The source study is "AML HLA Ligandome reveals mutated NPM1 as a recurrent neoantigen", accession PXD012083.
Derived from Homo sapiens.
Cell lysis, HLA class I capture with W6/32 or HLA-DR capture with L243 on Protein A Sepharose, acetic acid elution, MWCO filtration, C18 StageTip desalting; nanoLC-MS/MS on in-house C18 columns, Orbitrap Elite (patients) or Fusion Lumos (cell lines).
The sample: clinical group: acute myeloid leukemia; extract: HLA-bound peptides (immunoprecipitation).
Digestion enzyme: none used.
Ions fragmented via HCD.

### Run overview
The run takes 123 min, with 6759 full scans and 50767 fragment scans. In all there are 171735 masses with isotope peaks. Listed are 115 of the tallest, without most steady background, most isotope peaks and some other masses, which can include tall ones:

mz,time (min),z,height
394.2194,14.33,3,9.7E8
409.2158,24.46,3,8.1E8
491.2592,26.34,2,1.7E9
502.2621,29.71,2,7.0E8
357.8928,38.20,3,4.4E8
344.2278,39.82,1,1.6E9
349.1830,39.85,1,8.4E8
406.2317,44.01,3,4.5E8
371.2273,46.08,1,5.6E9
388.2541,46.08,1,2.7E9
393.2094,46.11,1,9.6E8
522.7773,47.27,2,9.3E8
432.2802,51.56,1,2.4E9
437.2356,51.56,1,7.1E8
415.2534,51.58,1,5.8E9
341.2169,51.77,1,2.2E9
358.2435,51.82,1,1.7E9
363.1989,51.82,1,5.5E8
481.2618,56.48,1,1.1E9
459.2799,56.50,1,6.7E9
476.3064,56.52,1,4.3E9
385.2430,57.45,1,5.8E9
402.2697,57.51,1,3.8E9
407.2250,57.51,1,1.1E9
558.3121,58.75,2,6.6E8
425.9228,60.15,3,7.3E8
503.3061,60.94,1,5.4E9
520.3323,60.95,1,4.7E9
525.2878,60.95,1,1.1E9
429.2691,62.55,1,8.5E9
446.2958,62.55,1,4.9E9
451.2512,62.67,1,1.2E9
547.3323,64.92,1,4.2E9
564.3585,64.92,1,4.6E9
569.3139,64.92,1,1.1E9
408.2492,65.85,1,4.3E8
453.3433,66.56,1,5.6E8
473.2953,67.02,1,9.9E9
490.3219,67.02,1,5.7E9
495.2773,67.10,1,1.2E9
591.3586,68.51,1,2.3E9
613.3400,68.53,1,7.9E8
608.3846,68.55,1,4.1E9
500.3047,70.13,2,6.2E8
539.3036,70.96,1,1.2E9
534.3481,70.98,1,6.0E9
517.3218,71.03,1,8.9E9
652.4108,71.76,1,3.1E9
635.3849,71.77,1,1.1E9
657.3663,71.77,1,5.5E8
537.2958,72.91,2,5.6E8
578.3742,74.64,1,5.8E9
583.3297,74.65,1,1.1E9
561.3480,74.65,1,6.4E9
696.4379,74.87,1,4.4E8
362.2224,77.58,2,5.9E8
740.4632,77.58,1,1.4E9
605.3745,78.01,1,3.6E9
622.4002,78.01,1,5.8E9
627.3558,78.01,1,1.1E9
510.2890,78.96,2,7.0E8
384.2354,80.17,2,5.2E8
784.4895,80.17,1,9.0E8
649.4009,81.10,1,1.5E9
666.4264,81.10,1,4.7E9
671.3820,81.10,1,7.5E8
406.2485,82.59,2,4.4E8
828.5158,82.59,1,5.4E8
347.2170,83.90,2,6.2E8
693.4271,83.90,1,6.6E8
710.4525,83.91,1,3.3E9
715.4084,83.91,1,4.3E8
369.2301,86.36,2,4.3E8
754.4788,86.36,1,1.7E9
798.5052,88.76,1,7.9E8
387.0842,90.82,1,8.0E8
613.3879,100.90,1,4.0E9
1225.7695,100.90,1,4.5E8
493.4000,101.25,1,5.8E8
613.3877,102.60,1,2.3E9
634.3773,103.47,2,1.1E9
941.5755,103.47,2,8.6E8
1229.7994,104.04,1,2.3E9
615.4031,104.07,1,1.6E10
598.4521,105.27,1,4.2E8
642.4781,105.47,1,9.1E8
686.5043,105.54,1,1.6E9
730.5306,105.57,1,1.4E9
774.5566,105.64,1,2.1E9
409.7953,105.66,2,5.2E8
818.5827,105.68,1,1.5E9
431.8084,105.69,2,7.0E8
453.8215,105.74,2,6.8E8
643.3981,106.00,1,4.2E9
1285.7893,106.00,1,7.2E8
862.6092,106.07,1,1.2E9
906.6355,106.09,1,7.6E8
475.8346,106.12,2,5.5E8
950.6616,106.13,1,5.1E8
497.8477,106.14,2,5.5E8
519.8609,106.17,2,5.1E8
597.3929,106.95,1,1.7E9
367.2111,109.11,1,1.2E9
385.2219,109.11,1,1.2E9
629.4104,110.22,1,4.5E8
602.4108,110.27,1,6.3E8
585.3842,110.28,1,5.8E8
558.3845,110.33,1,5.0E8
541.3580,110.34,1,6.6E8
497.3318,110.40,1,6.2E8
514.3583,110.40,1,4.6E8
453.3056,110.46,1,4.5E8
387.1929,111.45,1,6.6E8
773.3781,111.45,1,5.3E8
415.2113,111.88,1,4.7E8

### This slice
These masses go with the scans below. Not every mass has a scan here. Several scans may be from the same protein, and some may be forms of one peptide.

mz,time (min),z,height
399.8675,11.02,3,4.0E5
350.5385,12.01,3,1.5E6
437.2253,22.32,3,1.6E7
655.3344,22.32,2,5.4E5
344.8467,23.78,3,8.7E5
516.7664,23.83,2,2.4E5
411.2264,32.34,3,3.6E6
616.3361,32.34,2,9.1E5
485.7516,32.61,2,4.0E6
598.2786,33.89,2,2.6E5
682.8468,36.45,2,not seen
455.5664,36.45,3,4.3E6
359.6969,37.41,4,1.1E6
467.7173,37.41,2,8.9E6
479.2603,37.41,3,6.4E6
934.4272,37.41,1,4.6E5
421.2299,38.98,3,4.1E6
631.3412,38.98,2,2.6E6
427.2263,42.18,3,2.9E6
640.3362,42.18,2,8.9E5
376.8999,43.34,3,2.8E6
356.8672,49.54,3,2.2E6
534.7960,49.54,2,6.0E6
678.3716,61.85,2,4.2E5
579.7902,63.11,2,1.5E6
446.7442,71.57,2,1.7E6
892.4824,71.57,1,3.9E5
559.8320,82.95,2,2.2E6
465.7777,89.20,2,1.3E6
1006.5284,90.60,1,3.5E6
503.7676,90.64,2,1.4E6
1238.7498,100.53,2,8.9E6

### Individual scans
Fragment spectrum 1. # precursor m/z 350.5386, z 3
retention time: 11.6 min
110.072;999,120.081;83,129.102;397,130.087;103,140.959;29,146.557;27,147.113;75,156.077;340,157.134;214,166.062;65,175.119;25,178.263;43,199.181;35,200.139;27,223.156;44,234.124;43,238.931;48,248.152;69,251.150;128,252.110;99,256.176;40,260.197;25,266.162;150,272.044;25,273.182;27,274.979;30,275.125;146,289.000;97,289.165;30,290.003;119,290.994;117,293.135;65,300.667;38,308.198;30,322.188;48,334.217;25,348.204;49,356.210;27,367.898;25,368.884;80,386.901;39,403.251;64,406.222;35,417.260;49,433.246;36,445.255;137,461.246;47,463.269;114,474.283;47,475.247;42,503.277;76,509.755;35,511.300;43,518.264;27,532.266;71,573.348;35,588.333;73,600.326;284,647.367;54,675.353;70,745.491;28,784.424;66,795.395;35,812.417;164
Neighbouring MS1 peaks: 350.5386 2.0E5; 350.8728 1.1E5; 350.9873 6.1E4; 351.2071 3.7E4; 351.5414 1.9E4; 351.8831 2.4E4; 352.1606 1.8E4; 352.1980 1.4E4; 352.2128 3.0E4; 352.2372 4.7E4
Likeliest peptide: ALHKPPLHH (prob. 0.99)
Source protein: Cleavage and polyadenylation specificity factor subunit 1 (CPSF1, Q10570)
What each peak is: {"156.08": "y1 +H", "293.14": "y2 +H", "406.22": "y3 +L", "503.28": "y4 +P", "600.33": "y5 +P", "300.67": "y5²⁺", "433.25": "y7²⁺ +HK", "289.17": "y7³⁺", "322.19": "b3 +ALH", "275.13": "y2-H2O", "157.13": "a2", "308.20": "int PPL", "348.20": "int PLH", "445.26": "int PPLH", "110.07": "imm H"}

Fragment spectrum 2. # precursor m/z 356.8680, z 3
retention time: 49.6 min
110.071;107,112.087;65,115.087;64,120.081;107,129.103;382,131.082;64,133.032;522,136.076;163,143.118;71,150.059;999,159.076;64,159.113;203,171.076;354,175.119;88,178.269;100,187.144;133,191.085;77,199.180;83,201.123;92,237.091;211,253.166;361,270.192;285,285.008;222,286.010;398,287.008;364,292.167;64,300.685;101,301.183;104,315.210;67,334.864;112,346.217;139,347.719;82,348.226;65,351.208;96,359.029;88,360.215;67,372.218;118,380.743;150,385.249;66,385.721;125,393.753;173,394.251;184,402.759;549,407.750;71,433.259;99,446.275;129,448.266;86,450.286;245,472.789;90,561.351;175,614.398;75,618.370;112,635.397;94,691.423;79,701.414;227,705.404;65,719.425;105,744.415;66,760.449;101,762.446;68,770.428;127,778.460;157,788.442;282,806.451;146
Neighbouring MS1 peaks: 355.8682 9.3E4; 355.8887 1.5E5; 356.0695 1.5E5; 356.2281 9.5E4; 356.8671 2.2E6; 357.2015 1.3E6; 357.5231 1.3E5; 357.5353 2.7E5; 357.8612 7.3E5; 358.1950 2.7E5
Likeliest peptide: LRYKGTLSM (prob. 0.99)
Source protein: Nonsense-mediated mRNA decay factor SMG9 (SMG9, Q9H0W8)
What each peak is: {"150.06": "y1 +M", "237.09": "y2 +S", "270.19": "b2 +LR", "433.26": "b3 +Y", "561.35": "b4 +K", "618.37": "b5 +G", "719.43": "b6 +T", "360.22": "b6²⁺", "253.17": "b2-NH3", "300.69": "b5-H2O²⁺", "701.41": "b6-H2O", "351.21": "b6-H2O²⁺", "407.75": "b7-H2O²⁺", "691.42": "a6", "448.27": "int RYK", "112.09": "imm R-NH3", "136.08": "imm Y"}

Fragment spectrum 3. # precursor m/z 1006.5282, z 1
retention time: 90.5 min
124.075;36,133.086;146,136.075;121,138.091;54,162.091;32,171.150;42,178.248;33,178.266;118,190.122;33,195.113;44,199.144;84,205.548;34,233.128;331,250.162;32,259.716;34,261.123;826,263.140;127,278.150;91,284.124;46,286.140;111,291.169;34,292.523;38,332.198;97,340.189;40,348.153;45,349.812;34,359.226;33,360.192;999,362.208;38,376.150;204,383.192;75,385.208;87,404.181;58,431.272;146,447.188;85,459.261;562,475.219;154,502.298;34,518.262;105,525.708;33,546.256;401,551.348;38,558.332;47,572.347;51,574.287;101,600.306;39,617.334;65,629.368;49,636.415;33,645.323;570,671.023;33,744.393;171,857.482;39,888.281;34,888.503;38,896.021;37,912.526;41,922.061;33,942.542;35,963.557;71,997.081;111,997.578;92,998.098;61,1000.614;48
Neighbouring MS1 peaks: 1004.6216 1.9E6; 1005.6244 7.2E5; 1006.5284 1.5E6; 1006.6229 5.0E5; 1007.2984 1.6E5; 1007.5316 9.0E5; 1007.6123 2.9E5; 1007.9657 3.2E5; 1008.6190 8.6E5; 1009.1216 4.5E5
Likeliest peptide: VADPYVVIM (prob. 0.99)
Source protein: Cleavage and polyadenylation specificity factor subunit 1 (CPSF1, Q10570)
What each peak is: {"263.14": "y2 +IM", "362.21": "y3 +V", "286.14": "b3 +VAD", "383.19": "b4 +P", "546.26": "b5 +Y", "645.32": "b6 +V", "744.39": "b7 +V", "857.48": "b8 +I", "518.26": "a5", "284.12": "int ADP", "360.19": "int PYV", "376.15": "int DPY", "447.19": "int ADPY", "459.26": "int PYVV", "475.22": "int DPYV", "572.35": "int PYVVI", "136.08": "imm Y"}

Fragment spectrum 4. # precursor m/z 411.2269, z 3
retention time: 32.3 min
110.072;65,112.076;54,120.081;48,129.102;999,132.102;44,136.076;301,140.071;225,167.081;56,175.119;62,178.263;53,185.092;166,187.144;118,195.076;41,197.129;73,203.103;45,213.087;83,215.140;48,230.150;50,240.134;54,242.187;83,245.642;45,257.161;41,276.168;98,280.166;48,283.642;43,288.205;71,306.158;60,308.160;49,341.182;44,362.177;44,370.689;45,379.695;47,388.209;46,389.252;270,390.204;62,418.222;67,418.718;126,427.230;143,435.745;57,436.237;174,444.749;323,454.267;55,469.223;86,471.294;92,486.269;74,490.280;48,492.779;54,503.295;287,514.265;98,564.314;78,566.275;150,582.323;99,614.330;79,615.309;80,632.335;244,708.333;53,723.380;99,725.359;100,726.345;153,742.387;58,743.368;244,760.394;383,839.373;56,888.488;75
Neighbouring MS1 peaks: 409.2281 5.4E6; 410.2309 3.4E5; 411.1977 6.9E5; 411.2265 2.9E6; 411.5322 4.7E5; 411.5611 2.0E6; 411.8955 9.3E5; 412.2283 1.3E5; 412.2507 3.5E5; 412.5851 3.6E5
Likeliest peptide: ETIKQENTRL (prob. 0.99)
Source protein: Kinetochore protein NDC80 homolog (NDC80, O14777)
What each peak is: {"132.10": "y1 +L", "288.21": "y2 +R", "389.25": "y3 +T", "503.30": "y4 +N", "632.34": "y5 +E", "760.39": "y6 +Q", "888.49": "y7 +K", "444.75": "y7²⁺", "486.27": "y4-NH3", "614.33": "y5-H2O", "615.31": "y5-NH3", "308.16": "y5-NH3²⁺", "742.39": "y6-H2O", "743.37": "y6-NH3", "435.75": "y7-H2O²⁺", "436.24": "y7-NH3²⁺", "492.78": "y8-NH3²⁺", "213.09": "b2-H2O", "454.27": "b4-H2O", "582.32": "b5-H2O", "203.10": "a2", "471.29": "int TIKQ"}

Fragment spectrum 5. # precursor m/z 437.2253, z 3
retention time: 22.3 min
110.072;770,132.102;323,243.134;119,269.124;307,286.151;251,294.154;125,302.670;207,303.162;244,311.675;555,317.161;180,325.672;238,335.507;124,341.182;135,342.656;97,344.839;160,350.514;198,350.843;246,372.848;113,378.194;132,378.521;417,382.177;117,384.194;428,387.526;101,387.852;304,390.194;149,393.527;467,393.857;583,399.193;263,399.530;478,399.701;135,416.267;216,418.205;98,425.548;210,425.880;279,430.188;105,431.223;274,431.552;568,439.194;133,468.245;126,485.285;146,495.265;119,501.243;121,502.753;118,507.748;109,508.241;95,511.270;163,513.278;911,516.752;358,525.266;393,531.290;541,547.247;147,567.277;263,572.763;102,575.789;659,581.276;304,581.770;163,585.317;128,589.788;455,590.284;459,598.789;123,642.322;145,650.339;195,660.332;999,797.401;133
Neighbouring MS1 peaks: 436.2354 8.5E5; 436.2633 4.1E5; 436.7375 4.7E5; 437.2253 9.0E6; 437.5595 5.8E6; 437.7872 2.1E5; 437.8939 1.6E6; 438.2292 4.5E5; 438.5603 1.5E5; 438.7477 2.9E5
Likeliest peptide: ERINHERNEL (prob. 0.99)
Source protein: Kinetochore protein NDC80 homolog (NDC80, O14777)
What each peak is: {"132.10": "y1 +L", "531.29": "y4 +RNE", "660.33": "y5 +E", "286.15": "b2 +ER", "513.28": "b4 +IN", "650.34": "b5 +H", "325.67": "b5²⁺", "390.19": "b6²⁺ +E", "468.25": "b7²⁺ +R", "525.27": "b8²⁺ +N", "589.79": "b9²⁺ +E", "243.13": "y2-H2O", "642.32": "y5-H2O", "269.12": "b2-NH3", "495.27": "b4-H2O", "317.16": "b5-NH3²⁺", "516.75": "b8-NH3²⁺", "581.28": "b9-NH3²⁺", "485.29": "a4", "431.22": "precursor-H2O³⁺", "431.55": "precursor-NH3³⁺", "110.07": "imm H"}

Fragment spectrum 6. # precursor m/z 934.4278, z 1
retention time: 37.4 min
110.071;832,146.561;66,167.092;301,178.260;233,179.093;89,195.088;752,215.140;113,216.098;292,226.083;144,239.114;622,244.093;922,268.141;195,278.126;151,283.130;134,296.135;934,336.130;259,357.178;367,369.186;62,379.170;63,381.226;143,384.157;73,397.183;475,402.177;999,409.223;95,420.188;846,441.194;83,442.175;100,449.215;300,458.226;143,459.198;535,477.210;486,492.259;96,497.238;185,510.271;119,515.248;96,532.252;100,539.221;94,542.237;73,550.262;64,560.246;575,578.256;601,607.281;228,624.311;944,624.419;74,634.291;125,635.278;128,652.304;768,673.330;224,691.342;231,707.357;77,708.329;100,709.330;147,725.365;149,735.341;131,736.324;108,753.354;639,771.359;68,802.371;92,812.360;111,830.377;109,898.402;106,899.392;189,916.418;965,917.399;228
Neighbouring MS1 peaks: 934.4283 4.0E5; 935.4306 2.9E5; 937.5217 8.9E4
Likeliest peptide: NEITGHTY (prob. 0.99)
Source protein: DENN domain-containing protein 5A (DENND5A, Q6IQ26) (or a close relative)
What each peak is: {"283.13": "y2 +TY", "420.19": "y3 +H", "477.21": "y4 +G", "578.26": "y5 +T", "691.34": "y6 +I", "244.09": "b2 +NE", "357.18": "b3 +I", "458.23": "b4 +T", "515.25": "b5 +G", "652.30": "b6 +H", "753.35": "b7 +T", "402.18": "y3-H2O", "459.20": "y4-H2O", "560.25": "y5-H2O", "673.33": "y6-H2O", "802.37": "y7-H2O", "441.19": "b4-NH3", "497.24": "b5-H2O", "634.29": "b6-H2O", "635.28": "b6-NH3", "735.34": "b7-H2O", "736.32": "b7-NH3", "216.10": "a2", "624.31": "a6", "916.42": "precursor-H2O", "917.40": "precursor-NH3", "167.09": "int GH-CO", "195.09": "int GH", "215.14": "int IT", "239.11": "int HT", "278.13": "int TGH-H2O", "296.14": "int TGH", "397.18": "int TGHT", "409.22": "int ITGH", "110.07": "imm H"}

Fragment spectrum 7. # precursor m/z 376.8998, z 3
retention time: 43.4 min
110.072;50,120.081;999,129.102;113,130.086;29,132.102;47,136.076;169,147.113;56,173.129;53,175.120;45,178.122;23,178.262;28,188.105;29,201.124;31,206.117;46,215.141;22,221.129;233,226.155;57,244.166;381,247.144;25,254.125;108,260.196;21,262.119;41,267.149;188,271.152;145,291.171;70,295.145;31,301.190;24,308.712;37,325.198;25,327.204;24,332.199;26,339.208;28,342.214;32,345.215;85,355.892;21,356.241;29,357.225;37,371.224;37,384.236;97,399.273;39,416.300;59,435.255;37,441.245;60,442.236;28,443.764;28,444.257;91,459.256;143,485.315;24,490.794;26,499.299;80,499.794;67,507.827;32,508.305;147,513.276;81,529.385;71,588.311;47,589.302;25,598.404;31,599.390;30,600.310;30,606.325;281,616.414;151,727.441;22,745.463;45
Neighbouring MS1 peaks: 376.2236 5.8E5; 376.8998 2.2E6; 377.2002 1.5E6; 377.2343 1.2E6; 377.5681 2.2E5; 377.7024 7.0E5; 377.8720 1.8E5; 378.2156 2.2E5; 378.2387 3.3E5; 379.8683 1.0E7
Likeliest peptide: NRLESLRKL (prob. 0.99)
Source protein: Kinetochore protein NDC80 homolog (NDC80, O14777)
What each peak is: {"132.10": "y1 +L", "260.20": "y2 +K", "416.30": "y3 +R", "529.39": "y4 +L", "616.41": "y5 +S", "308.71": "y5²⁺", "745.46": "y6 +E", "507.83": "y8²⁺ +RL", "271.15": "b2 +NR", "384.24": "b3 +L", "513.28": "b4 +E", "600.31": "b5 +S", "435.26": "b7²⁺ +LR", "499.30": "b8²⁺ +K", "399.27": "y3-NH3", "598.40": "y5-H2O", "599.39": "y5-NH3", "727.44": "y6-H2O", "254.13": "b2-NH3", "490.79": "b8-NH3²⁺", "356.24": "a3", "371.22": "precursor-NH3³⁺", "357.23": "int SLR"}

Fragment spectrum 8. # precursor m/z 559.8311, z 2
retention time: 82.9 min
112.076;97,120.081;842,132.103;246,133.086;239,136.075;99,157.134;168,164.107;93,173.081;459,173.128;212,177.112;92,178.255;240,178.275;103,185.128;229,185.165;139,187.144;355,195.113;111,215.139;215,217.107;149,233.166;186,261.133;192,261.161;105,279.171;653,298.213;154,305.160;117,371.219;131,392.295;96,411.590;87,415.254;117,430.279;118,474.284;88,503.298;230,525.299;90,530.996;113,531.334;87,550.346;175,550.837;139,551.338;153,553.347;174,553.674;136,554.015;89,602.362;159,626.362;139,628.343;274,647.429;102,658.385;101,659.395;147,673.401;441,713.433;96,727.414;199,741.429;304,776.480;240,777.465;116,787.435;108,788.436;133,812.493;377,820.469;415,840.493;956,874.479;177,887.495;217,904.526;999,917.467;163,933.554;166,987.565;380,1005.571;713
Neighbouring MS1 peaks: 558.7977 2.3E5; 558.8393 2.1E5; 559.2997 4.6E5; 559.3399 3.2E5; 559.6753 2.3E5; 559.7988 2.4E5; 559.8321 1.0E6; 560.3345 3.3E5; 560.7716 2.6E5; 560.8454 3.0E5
Likeliest peptide: ITQERIVFL (prob. 0.99)
Source protein: Nonsense-mediated mRNA decay factor SMG9 (SMG9, Q9H0W8)
What each peak is: {"132.10": "y1 +L", "279.17": "y2 +F", "647.43": "y5 +RIV", "776.48": "y6 +E", "904.53": "y7 +Q", "1005.57": "y8 +T", "503.30": "y8²⁺", "215.14": "b2 +IT", "628.34": "b5 +QER", "741.43": "b6 +I", "371.22": "b6²⁺", "840.49": "b7 +V", "987.57": "b8 +F", "261.16": "y2-H2O", "887.50": "y7-NH3", "187.14": "a2", "713.43": "a6", "120.08": "imm F"}

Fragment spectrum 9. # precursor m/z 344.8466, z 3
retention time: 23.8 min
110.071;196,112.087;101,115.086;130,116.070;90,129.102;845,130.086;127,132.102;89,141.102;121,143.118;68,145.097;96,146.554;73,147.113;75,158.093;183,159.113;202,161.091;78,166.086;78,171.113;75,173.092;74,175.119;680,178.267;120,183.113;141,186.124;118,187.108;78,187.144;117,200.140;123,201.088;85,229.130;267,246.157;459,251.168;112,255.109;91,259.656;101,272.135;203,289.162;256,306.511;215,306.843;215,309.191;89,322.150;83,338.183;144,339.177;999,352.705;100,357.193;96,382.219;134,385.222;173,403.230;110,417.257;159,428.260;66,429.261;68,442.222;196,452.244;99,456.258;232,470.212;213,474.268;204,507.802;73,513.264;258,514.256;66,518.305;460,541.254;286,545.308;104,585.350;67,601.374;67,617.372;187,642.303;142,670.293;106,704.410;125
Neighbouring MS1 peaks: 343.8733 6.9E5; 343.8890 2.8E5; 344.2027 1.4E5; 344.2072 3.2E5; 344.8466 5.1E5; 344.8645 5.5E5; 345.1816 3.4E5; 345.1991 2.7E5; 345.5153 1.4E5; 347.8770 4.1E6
Likeliest peptide: EARMAEVAR (prob. 0.99)
Source protein: EP300-interacting inhibitor of differentiation 2 (EID2, Q8N6I1)
What each peak is: {"175.12": "y1 +R", "246.16": "y2 +A", "474.27": "y4 +EV", "545.31": "y5 +A", "452.24": "y8²⁺ +ARM", "201.09": "b2 +EA", "357.19": "b3 +R", "158.09": "y1-NH3", "229.13": "y2-NH3", "456.26": "y4-H2O", "470.21": "b4-H2O", "541.25": "b5-H2O", "670.29": "b6-H2O", "173.09": "a2", "339.18": "precursor-NH3³⁺", "112.09": "imm R-NH3"}

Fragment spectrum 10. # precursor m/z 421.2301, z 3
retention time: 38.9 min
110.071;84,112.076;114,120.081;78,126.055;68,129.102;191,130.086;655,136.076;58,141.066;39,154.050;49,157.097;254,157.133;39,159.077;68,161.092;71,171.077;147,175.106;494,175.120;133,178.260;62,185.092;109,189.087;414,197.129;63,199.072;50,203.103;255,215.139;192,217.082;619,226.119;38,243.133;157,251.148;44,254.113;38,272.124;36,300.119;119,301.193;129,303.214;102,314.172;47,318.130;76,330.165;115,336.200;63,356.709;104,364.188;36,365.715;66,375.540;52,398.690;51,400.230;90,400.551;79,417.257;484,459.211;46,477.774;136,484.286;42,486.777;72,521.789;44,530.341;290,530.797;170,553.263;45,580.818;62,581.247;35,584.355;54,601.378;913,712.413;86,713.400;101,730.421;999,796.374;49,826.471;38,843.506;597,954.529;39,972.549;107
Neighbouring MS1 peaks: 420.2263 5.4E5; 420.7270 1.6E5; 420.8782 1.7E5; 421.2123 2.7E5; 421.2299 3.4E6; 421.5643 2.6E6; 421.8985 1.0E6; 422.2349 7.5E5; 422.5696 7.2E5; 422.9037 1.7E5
Likeliest peptide: TTSELEAINKR (prob. 0.99)
Source protein: Structural maintenance of chromosomes protein 3 (SMC3, Q9UQE7)
What each peak is: {"175.12": "y1 +R", "303.21": "y2 +K", "417.26": "y3 +N", "530.34": "y4 +I", "601.38": "y5 +A", "301.19": "y5²⁺", "730.42": "y6 +E", "365.72": "y6²⁺", "843.51": "y7 +L", "972.55": "y8 +E", "486.78": "y8²⁺", "580.82": "y10²⁺ +TS", "203.10": "b2 +TT", "400.23": "y3-NH3", "584.36": "y5-NH3", "712.41": "y6-H2O", "713.40": "y6-NH3", "356.71": "y6-H2O²⁺", "826.47": "y7-NH3", "954.53": "y8-H2O", "477.77": "y8-H2O²⁺", "185.09": "b2-H2O", "272.12": "b3-H2O", "175.11": "a2", "161.09": "int TS-CO", "171.08": "int TS-H2O", "189.09": "int TS", "199.07": "int SE-H2O", "215.14": "int EL-CO", "217.08": "int SE", "243.13": "int EL", "300.12": "int TSE-H2O", "314.17": "int LEA", "318.13": "int TSE", "330.17": "int SEL", "459.21": "int SELE"}

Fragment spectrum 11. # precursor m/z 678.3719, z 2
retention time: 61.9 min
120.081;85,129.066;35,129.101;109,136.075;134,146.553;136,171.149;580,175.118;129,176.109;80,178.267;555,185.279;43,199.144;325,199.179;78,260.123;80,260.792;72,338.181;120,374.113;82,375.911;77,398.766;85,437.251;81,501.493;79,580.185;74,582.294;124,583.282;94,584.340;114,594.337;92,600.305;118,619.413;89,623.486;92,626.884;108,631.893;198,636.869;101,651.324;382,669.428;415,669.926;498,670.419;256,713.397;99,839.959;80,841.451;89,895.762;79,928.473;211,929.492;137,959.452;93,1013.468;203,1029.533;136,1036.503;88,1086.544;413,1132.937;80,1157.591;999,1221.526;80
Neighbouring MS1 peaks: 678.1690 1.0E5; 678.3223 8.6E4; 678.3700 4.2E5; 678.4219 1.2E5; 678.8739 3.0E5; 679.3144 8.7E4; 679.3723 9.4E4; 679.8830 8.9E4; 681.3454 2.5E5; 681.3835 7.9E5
Likeliest peptide: VVAGTSQLYVYR (prob. 0.99)
Source protein: Cleavage and polyadenylation specificity factor subunit 1 (CPSF1, Q10570)
What each peak is: {"175.12": "y1 +R", "338.18": "y2 +Y", "437.25": "y3 +V", "600.31": "y4 +Y", "713.40": "y5 +L", "841.45": "y6 +Q", "928.47": "y7 +S", "1029.53": "y8 +T", "1086.54": "y9 +G", "1157.59": "y10 +A", "199.14": "b2 +VV", "583.28": "y4-NH3", "171.15": "a2", "129.07": "int AG", "136.08": "imm Y"}

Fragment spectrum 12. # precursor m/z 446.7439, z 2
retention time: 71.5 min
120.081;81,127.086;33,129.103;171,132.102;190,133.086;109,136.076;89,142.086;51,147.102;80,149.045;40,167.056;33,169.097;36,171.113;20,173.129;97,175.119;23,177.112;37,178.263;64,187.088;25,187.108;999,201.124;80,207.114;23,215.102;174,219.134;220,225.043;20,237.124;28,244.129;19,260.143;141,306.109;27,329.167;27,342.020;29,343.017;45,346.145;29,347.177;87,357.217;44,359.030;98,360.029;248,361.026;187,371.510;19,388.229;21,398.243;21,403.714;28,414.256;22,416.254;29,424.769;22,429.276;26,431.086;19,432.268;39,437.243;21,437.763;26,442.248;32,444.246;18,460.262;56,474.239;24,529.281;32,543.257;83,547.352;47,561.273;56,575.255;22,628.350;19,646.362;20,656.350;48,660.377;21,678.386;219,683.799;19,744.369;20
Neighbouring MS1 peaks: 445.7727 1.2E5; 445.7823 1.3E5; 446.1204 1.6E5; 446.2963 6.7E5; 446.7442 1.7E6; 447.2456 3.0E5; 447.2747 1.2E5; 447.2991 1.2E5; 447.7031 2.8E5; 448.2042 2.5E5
Likeliest peptide: DVMKSISL (prob. 0.99)
Source protein: Cleavage and polyadenylation specificity factor subunit 1 (CPSF1, Q10570)
What each peak is: {"132.10": "y1 +L", "219.13": "y2 +S", "547.35": "y5 +KSI", "678.39": "y6 +M", "215.10": "b2 +DV", "346.15": "b3 +M", "474.24": "b4 +K", "561.27": "b5 +S", "201.12": "y2-H2O", "660.38": "y6-H2O", "543.26": "b5-H2O", "656.35": "b6-H2O", "329.17": "b6-NH3²⁺", "744.37": "b7-NH3", "187.11": "a2", "260.14": "int MK", "347.18": "int MKS", "416.25": "int KSIS", "460.26": "int MKSI"}

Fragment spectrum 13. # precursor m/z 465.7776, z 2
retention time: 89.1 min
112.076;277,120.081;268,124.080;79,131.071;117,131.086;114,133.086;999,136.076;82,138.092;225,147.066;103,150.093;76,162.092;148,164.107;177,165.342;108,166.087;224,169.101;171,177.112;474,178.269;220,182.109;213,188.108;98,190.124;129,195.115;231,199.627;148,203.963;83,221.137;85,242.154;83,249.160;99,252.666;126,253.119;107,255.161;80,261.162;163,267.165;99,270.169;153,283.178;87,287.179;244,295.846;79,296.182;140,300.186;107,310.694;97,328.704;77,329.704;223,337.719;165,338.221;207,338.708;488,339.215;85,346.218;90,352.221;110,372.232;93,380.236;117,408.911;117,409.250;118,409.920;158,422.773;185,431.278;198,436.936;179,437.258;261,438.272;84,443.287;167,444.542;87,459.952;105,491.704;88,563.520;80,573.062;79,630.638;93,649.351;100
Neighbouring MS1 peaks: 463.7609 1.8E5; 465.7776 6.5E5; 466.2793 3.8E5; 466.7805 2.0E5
Likeliest peptide: unidentified

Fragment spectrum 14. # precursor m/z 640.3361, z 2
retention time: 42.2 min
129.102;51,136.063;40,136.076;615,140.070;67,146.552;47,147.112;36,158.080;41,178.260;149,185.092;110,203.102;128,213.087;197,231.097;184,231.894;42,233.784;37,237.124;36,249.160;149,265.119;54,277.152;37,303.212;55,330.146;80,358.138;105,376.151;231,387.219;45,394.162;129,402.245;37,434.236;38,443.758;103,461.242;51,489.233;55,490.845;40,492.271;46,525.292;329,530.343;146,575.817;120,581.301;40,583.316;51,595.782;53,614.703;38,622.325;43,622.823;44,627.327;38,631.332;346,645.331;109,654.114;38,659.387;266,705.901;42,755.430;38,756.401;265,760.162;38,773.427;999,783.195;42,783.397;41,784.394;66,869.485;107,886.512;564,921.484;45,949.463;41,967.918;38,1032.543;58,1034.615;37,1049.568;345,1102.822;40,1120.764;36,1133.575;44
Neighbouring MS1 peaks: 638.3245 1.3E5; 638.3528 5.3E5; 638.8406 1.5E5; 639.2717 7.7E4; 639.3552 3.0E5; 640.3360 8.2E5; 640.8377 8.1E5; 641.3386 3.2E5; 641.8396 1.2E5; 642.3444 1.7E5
Likeliest peptide: ETYLNENLRK (prob. 0.99)
Source protein: Structural maintenance of chromosomes protein 3 (SMC3, Q9UQE7)
What each peak is: {"147.11": "y1 +K", "303.21": "y2 +R", "530.34": "y4 +NL", "659.39": "y5 +E", "773.43": "y6 +N", "387.22": "y6²⁺", "886.51": "y7 +L", "443.76": "y7²⁺", "1049.57": "y8 +Y", "525.29": "y8²⁺", "575.82": "y9²⁺ +T", "231.10": "b2 +ET", "394.16": "b3 +Y", "1133.58": "b9", "129.10": "y1-H2O", "755.43": "y6-H2O", "756.40": "y6-NH3", "869.49": "y7-NH3", "1032.54": "y8-NH3", "213.09": "b2-H2O", "376.15": "b3-H2O", "489.23": "b4-H2O", "203.10": "a2", "631.33": "precursor-H2O²⁺", "237.12": "int TY-CO", "265.12": "int TY", "358.14": "int NEN", "136.08": "imm Y"}

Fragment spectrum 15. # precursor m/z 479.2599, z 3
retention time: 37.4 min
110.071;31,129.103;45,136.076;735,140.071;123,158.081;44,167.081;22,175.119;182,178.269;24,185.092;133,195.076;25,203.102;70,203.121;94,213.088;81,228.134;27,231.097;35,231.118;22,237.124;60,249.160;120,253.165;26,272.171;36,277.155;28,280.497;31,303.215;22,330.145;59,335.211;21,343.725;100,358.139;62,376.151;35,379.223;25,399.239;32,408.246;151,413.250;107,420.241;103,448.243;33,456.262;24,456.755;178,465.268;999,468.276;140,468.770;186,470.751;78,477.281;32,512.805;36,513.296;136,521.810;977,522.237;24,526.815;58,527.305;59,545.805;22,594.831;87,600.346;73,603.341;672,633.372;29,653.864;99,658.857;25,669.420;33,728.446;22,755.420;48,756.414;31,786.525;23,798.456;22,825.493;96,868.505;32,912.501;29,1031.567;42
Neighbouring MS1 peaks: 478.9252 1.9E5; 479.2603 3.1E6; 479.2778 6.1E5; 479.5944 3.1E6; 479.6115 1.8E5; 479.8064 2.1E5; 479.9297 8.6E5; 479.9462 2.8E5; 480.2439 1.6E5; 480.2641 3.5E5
Against scan 14, this peptide measures about 156.10 Da heavier. The peaks in common include scan 14's b2. Moved by the same mass, divided by the ion's charge: scan 14's y1 to 303.22 (y2 here), y6²⁺ to 465.27 (y7²⁺ here), y7²⁺ to 521.81 (y8²⁺ here), y8²⁺ to 603.34 (y9²⁺ here), y9²⁺ to 653.86 (y10²⁺ here).
Likeliest peptide: ETYLNENLRKR (prob. 0.99)
Source protein: Structural maintenance of chromosomes protein 3 (SMC3, Q9UQE7)
What each peak is: {"175.12": "y1 +R", "303.22": "y2 +K", "343.73": "y5²⁺ +NLR", "408.25": "y6²⁺ +E", "465.27": "y7²⁺ +N", "521.81": "y8²⁺ +L", "603.34": "y9²⁺ +Y", "653.86": "y10²⁺ +T", "231.10": "b2 +ET", "669.42": "y5-NH3", "335.21": "y5-NH3²⁺", "798.46": "y6-NH3", "399.24": "y6-H2O²⁺", "912.50": "y7-NH3", "456.26": "y7-H2O²⁺", "456.76": "y7-NH3²⁺", "512.81": "y8-H2O²⁺", "513.30": "y8-NH3²⁺", "594.83": "y9-NH3²⁺", "213.09": "b2-H2O", "376.15": "b3-H2O", "203.10": "a2", "228.13": "int LN", "249.16": "int YL-CO", "277.16": "int YL", "136.08": "imm Y"}

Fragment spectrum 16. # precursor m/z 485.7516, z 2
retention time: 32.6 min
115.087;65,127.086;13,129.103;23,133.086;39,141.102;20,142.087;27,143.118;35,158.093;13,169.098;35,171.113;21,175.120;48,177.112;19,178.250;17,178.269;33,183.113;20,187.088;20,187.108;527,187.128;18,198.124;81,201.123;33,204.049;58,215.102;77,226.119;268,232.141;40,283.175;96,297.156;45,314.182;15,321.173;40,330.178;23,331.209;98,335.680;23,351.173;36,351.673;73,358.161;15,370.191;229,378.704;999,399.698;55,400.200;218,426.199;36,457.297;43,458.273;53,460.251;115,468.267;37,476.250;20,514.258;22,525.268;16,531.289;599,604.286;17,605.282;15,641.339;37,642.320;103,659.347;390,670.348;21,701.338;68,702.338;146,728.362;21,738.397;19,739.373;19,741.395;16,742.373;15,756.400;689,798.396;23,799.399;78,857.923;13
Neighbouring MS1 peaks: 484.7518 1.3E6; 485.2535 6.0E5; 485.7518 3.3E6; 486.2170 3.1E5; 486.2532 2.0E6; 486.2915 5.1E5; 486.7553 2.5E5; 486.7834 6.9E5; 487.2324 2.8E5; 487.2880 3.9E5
Likeliest peptide: DVPQAEVGR (prob. 0.99)
Source protein: EP300-interacting inhibitor of differentiation 2 (EID2, Q8N6I1)
What each peak is: {"175.12": "y1 +R", "232.14": "y2 +G", "331.21": "y3 +V", "460.25": "y4 +E", "531.29": "y5 +A", "659.35": "y6 +Q", "330.18": "y6²⁺", "756.40": "y7 +P", "378.70": "y7²⁺", "215.10": "b2 +DV", "158.09": "y1-NH3", "314.18": "y3-NH3", "514.26": "y5-NH3", "641.34": "y6-H2O", "642.32": "y6-NH3", "321.17": "y6-H2O²⁺", "738.40": "y7-H2O", "370.19": "y7-NH3²⁺", "187.11": "a2", "198.12": "int PQ-CO", "226.12": "int PQ", "297.16": "int PQA", "426.20": "int PQAE", "525.27": "int PQAEV"}

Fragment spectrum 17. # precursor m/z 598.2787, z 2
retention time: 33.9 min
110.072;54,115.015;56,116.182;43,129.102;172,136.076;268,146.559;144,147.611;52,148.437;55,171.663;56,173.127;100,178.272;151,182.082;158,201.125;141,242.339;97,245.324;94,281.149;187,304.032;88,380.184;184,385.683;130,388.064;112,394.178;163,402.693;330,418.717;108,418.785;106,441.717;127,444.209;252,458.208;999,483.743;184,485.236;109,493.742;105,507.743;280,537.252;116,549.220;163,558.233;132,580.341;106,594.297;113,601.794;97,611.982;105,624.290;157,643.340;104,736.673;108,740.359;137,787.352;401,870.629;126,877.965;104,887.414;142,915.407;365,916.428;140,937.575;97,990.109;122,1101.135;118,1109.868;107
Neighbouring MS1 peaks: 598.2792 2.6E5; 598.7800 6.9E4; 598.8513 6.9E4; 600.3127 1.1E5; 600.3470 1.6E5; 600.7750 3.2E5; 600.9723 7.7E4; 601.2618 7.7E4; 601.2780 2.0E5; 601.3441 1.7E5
Likeliest peptide: NERHSYQVY (prob. 0.99)
Source protein: Neuroepithelial cell-transforming gene 1 protein (NET1, Q7Z628)
What each peak is: {"182.08": "y1 +Y", "281.15": "y2 +V", "537.25": "b4", "624.29": "b5 +S", "787.35": "b6 +Y", "394.18": "b6²⁺", "915.41": "b7 +Q", "458.21": "b7²⁺", "507.74": "b8²⁺ +V", "887.41": "a7", "110.07": "imm H", "136.08": "imm Y"}

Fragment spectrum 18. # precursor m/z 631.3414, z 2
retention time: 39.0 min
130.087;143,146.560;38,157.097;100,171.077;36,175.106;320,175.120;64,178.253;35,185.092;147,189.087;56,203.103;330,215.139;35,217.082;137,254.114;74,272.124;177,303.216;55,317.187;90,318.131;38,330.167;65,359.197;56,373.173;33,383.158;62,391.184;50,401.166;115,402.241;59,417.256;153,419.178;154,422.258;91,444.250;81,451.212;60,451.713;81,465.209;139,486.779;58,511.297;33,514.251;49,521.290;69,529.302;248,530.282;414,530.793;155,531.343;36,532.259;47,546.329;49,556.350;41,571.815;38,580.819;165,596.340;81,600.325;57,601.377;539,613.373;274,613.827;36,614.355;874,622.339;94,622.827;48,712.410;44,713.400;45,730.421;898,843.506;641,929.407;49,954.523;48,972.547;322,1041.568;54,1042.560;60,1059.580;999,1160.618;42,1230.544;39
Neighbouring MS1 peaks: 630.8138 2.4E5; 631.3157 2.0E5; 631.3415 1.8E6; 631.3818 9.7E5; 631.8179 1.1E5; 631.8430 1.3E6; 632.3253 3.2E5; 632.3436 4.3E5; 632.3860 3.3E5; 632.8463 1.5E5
The same neutral mass as scan 10, at another charge and at about the same time. Recurring here: scan 10's y2, y3, y5, y6, y7, y8, y8²⁺ and y10²⁺.
Likeliest peptide: TTSELEAINKR (prob. 0.99)
Source protein: Structural maintenance of chromosomes protein 3 (SMC3, Q9UQE7)
What each peak is: {"175.12": "y1 +R", "303.22": "y2 +K", "417.26": "y3 +N", "601.38": "y5 +AI", "730.42": "y6 +E", "843.51": "y7 +L", "422.26": "y7²⁺", "972.55": "y8 +E", "486.78": "y8²⁺", "1059.58": "y9 +S", "1160.62": "y10 +T", "580.82": "y10²⁺", "203.10": "b2 +TT", "419.18": "b4 +SE", "532.26": "b5 +L", "712.41": "y6-H2O", "713.40": "y6-NH3", "1041.57": "y9-H2O", "1042.56": "y9-NH3", "521.29": "y9-H2O²⁺", "571.82": "y10-H2O²⁺", "185.09": "b2-H2O", "272.12": "b3-H2O", "401.17": "b4-H2O", "514.25": "b5-H2O", "175.11": "a2", "391.18": "a4", "622.34": "precursor-H2O²⁺", "622.83": "precursor-NH3²⁺", "171.08": "int TS-H2O", "189.09": "int TS", "217.08": "int SE", "318.13": "int TSE", "330.17": "int SEL"}

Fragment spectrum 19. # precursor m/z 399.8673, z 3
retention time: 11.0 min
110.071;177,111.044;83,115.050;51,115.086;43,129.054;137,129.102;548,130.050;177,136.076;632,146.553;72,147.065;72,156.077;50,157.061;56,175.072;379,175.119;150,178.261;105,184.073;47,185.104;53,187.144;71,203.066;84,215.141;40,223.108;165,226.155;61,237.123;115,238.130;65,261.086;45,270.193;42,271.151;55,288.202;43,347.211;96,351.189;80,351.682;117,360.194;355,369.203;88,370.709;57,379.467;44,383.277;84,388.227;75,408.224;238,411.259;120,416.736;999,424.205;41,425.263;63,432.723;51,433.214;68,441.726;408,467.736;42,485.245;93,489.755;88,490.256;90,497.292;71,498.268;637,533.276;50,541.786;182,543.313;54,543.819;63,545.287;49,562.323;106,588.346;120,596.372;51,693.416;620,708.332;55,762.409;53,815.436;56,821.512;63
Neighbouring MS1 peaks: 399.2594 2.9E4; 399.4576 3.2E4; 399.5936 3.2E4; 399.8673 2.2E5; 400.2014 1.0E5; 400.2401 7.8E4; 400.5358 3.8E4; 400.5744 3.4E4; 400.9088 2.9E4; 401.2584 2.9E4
Likeliest peptide: DSYGGRHHRL (prob. 0.99)
Source protein: Cleavage and polyadenylation specificity factor subunit 1 (CPSF1, Q10570)
What each peak is: {"288.20": "y2 +RL", "425.26": "y3 +H", "562.32": "y4 +H", "388.23": "y6²⁺ +GR", "416.74": "y7²⁺ +G", "498.27": "y8²⁺ +Y", "541.79": "y9²⁺ +S", "203.07": "b2 +DS", "270.19": "y2-H2O", "815.44": "y7-NH3", "408.22": "y7-NH3²⁺", "489.76": "y8-NH3²⁺", "533.28": "y9-NH3²⁺", "175.07": "a2", "115.05": "int GG", "271.15": "int GGR", "351.19": "int GRH", "110.07": "imm H", "136.08": "imm Y", "490.26": "y8-NH3²⁺ 13C"}

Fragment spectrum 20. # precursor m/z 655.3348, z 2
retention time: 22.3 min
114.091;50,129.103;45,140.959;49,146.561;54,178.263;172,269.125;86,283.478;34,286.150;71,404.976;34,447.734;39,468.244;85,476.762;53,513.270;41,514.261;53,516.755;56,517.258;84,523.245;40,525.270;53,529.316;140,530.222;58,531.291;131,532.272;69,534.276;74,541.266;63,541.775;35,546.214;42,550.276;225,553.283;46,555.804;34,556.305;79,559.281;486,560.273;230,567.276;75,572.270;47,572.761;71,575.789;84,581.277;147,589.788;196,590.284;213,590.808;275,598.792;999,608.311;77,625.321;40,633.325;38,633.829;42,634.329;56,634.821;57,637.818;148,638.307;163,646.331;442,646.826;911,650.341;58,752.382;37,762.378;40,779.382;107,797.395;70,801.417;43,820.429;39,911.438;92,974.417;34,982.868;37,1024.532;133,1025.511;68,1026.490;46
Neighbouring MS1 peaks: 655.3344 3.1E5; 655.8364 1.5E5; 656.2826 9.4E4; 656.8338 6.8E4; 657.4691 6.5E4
Same neutral mass as scan 5, in a different charge state and at about the same time. Recurring here: that scan's b2, b4, b5, b7²⁺, b8²⁺, b9²⁺ and y4.
Likeliest peptide: ERINHERNEL (prob. 0.99)
Source protein: Kinetochore protein NDC80 homolog (NDC80, O14777)
What each peak is: {"531.29": "y4", "797.40": "y6 +HE", "911.44": "y7 +N", "1024.53": "y8 +I", "590.81": "y9²⁺ +R", "286.15": "b2 +ER", "513.27": "b4 +IN", "650.34": "b5 +H", "779.38": "b6 +E", "468.24": "b7²⁺ +R", "525.27": "b8²⁺ +N", "589.79": "b9²⁺ +E", "114.09": "y1-H2O", "514.26": "y4-NH3", "269.13": "b2-NH3", "516.76": "b8-NH3²⁺", "581.28": "b9-NH3²⁺", "646.33": "precursor-H2O²⁺", "646.83": "precursor-NH3²⁺"}

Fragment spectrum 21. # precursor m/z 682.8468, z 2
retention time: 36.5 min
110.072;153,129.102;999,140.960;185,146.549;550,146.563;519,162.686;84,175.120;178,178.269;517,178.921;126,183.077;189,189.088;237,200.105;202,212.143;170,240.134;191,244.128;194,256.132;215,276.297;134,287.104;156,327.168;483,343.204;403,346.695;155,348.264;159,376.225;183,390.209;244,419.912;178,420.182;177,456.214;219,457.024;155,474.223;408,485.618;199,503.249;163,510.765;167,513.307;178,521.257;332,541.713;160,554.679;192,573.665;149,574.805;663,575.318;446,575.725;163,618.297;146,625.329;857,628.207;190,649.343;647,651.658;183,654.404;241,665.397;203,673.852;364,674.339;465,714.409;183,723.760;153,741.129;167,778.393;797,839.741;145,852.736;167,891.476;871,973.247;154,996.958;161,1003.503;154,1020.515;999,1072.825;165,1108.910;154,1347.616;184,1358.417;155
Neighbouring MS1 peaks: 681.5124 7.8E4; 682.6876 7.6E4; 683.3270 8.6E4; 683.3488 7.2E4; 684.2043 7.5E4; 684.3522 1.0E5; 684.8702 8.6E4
Likeliest peptide: DTKELEKMTNR (prob. 0.99)
Source protein: Structural maintenance of chromosomes protein 3 (SMC3, Q9UQE7)
What each peak is: {"175.12": "y1 +R", "390.21": "y3 +TN", "521.26": "y4 +M", "649.34": "y5 +K", "778.39": "y6 +E", "891.48": "y7 +L", "1020.52": "y8 +E", "510.77": "y8²⁺", "574.81": "y9²⁺ +K", "625.33": "y10²⁺ +T", "474.22": "b4", "503.25": "y4-H2O", "1003.50": "y8-NH3", "327.17": "b3-H2O", "456.21": "b4-H2O", "189.09": "a2", "673.85": "precursor-H2O²⁺", "674.34": "precursor-NH3²⁺"}

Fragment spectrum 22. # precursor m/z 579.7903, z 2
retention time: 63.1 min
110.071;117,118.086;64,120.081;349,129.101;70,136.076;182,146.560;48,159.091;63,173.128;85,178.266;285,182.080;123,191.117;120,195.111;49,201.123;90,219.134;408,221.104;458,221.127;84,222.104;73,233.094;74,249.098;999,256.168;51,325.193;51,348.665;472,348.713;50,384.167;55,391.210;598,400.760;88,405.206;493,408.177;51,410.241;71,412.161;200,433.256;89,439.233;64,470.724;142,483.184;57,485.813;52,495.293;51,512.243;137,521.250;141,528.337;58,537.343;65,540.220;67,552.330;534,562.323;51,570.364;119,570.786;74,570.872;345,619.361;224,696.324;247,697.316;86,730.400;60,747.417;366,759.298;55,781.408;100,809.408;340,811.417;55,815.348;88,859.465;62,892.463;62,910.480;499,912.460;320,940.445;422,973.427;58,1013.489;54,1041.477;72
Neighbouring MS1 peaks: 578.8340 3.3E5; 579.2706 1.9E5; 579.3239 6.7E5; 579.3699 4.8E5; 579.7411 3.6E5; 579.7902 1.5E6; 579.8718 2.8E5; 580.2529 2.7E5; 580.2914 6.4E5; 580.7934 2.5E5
Likeliest peptide: [Gln->pyro-Glu]-QHYQRLMTV (prob. 0.99)
Source protein: DENN domain-containing protein 5A (DENND5A, Q6IQ26)
What each peak is: {"118.09": "y1 +V", "219.13": "y2 +T", "619.36": "y5 +RLM", "747.42": "y6 +Q", "910.48": "y7 +Y", "249.10": "b2 +[Gln->pyro-Glu]-QH", "412.16": "b3 +Y", "540.22": "b4 +Q", "696.32": "b5 +R", "348.67": "b5²⁺", "809.41": "b6 +L", "405.21": "b6²⁺", "940.45": "b7 +M", "470.72": "b7²⁺", "521.25": "b8²⁺ +T", "201.12": "y2-H2O", "892.46": "y7-H2O", "512.24": "b8-H2O²⁺", "221.10": "a2", "384.17": "a3", "781.41": "a6", "570.79": "precursor-H2O²⁺", "233.09": "int MT", "110.07": "imm H", "136.08": "imm Y"}

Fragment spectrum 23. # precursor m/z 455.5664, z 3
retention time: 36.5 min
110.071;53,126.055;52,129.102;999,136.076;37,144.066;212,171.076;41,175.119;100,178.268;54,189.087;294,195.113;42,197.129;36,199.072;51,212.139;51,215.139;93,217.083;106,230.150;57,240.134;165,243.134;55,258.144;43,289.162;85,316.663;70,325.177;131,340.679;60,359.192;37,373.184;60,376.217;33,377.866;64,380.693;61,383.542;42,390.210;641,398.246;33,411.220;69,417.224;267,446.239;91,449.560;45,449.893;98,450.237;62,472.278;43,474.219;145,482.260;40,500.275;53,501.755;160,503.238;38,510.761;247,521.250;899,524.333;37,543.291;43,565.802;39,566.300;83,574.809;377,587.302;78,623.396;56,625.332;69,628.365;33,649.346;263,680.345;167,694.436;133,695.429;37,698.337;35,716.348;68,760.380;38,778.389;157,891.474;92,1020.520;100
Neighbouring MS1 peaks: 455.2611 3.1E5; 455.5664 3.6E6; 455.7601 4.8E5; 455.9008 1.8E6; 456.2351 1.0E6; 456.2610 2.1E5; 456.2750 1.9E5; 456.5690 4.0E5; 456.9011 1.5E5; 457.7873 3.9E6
The same neutral mass as scan 21, in a different charge state and at about the same time. Recurring here: scan 21's y4, y5, y6, y7, y8, y8²⁺, y9²⁺ and y10²⁺.
Likeliest peptide: DTKELEKMTNR (prob. 0.99)
Source protein: Structural maintenance of chromosomes protein 3 (SMC3, Q9UQE7)
What each peak is: {"175.12": "y1 +R", "289.16": "y2 +N", "390.21": "y3 +T", "521.25": "y4 +M", "649.35": "y5 +K", "325.18": "y5²⁺", "778.39": "y6 +E", "891.47": "y7 +L", "446.24": "y7²⁺", "1020.52": "y8 +E", "510.76": "y8²⁺", "574.81": "y9²⁺ +K", "383.54": "y9³⁺", "625.33": "y10²⁺ +T", "417.22": "y10³⁺", "217.08": "b2 +DT", "474.22": "b4 +KE", "587.30": "b5 +L", "716.35": "b6 +E", "373.18": "y3-NH3", "503.24": "y4-H2O", "316.66": "y5-NH3²⁺", "760.38": "y6-H2O", "380.69": "y6-H2O²⁺", "501.76": "y8-H2O²⁺", "565.80": "y9-H2O²⁺", "566.30": "y9-NH3²⁺", "199.07": "b2-H2O", "698.34": "b6-H2O", "189.09": "a2", "449.56": "precursor-H2O³⁺", "449.89": "precursor-NH3³⁺", "212.14": "int TK-H2O", "215.14": "int EL-CO", "230.15": "int TK", "240.13": "int KE-H2O", "243.13": "int EL", "258.14": "int KE", "359.19": "int TKE", "472.28": "int TKEL", "500.28": "int KELE"}
Looks chimeric with: DTAVRHVL, charge 2, m/z 455.76; its peaks: y4 524.33, b5 543.29, y5 623.40, b6 680.35, y6 694.44

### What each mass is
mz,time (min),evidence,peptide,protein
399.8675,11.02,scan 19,DSYGGRHHRL,CPSF1
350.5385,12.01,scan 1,ALHKPPLHH,CPSF1
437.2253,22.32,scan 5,ERINHERNEL,NDC80
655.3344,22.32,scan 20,ERINHERNEL,NDC80
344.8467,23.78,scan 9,EARMAEVAR,EID2
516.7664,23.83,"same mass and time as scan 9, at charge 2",EARMAEVAR,EID2
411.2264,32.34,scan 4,ETIKQENTRL,NDC80
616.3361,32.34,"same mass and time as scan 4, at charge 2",ETIKQENTRL,NDC80
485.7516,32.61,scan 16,DVPQAEVGR,EID2
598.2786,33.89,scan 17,NERHSYQVY,NET1
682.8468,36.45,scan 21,DTKELEKMTNR,SMC3
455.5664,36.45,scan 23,DTKELEKMTNR,SMC3
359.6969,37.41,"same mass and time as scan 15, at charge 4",ETYLNENLRKR,SMC3
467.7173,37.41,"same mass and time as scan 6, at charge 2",NEITGHTY,DENND5A (or a close relative)
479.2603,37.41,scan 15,ETYLNENLRKR,SMC3
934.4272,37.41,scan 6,NEITGHTY,DENND5A (or a close relative)
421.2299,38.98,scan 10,TTSELEAINKR,SMC3
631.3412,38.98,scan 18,TTSELEAINKR,SMC3
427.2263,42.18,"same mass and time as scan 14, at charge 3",ETYLNENLRK,SMC3
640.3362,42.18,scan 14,ETYLNENLRK,SMC3
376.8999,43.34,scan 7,NRLESLRKL,NDC80
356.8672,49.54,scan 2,LRYKGTLSM,SMG9
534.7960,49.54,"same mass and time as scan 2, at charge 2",LRYKGTLSM,SMG9
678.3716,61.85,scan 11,VVAGTSQLYVYR,CPSF1
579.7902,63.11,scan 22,[Gln->pyro-Glu]-QHYQRLMTV,DENND5A
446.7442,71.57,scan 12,DVMKSISL,CPSF1
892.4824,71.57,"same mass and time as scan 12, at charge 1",DVMKSISL,CPSF1
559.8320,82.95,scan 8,ITQERIVFL,SMG9
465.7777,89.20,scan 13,no label,-
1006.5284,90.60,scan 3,VADPYVVIM,CPSF1
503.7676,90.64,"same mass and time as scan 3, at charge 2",VADPYVVIM,CPSF1
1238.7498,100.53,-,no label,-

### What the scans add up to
- Scans 1, 3, 11, 12 and 19: 5 peptides of Cleavage and polyadenylation specificity factor subunit 1 (CPSF1, Q10570). These scans cover residues 31-42, 651-659, 673-691 and 1226-1233 of its 1443 residues.
- Scans 2 and 8: 2 peptides of Nonsense-mediated mRNA decay factor SMG9 (SMG9, Q9H0W8). These scans cover residues 260-268 and 400-408 of its 520 residues.
- Scans 4, 5, 7 and 20: 3 peptides of Kinetochore protein NDC80 homolog (NDC80, O14777). These scans cover residues 291-299, 343-352 and 367-376 of its 642 residues.
- Scans 6 and 22: 2 peptides of DENN domain-containing protein 5A (DENND5A, Q6IQ26). These scans cover residues 316-324 and 1033-1040 of its 1287 residues. 1 of the peptides could also come from a close relative.
- Scans 9 and 16: 2 peptides of EP300-interacting inhibitor of differentiation 2 (EID2, Q8N6I1). These scans cover residues 21-29 and 102-110 of its 236 residues.
- Scans 10, 14, 15, 18, 21 and 23: 4 peptides of Structural maintenance of chromosomes protein 3 (SMC3, Q9UQE7). These scans cover residues 829-839, 862-872 and 918-928 of its 1217 residues.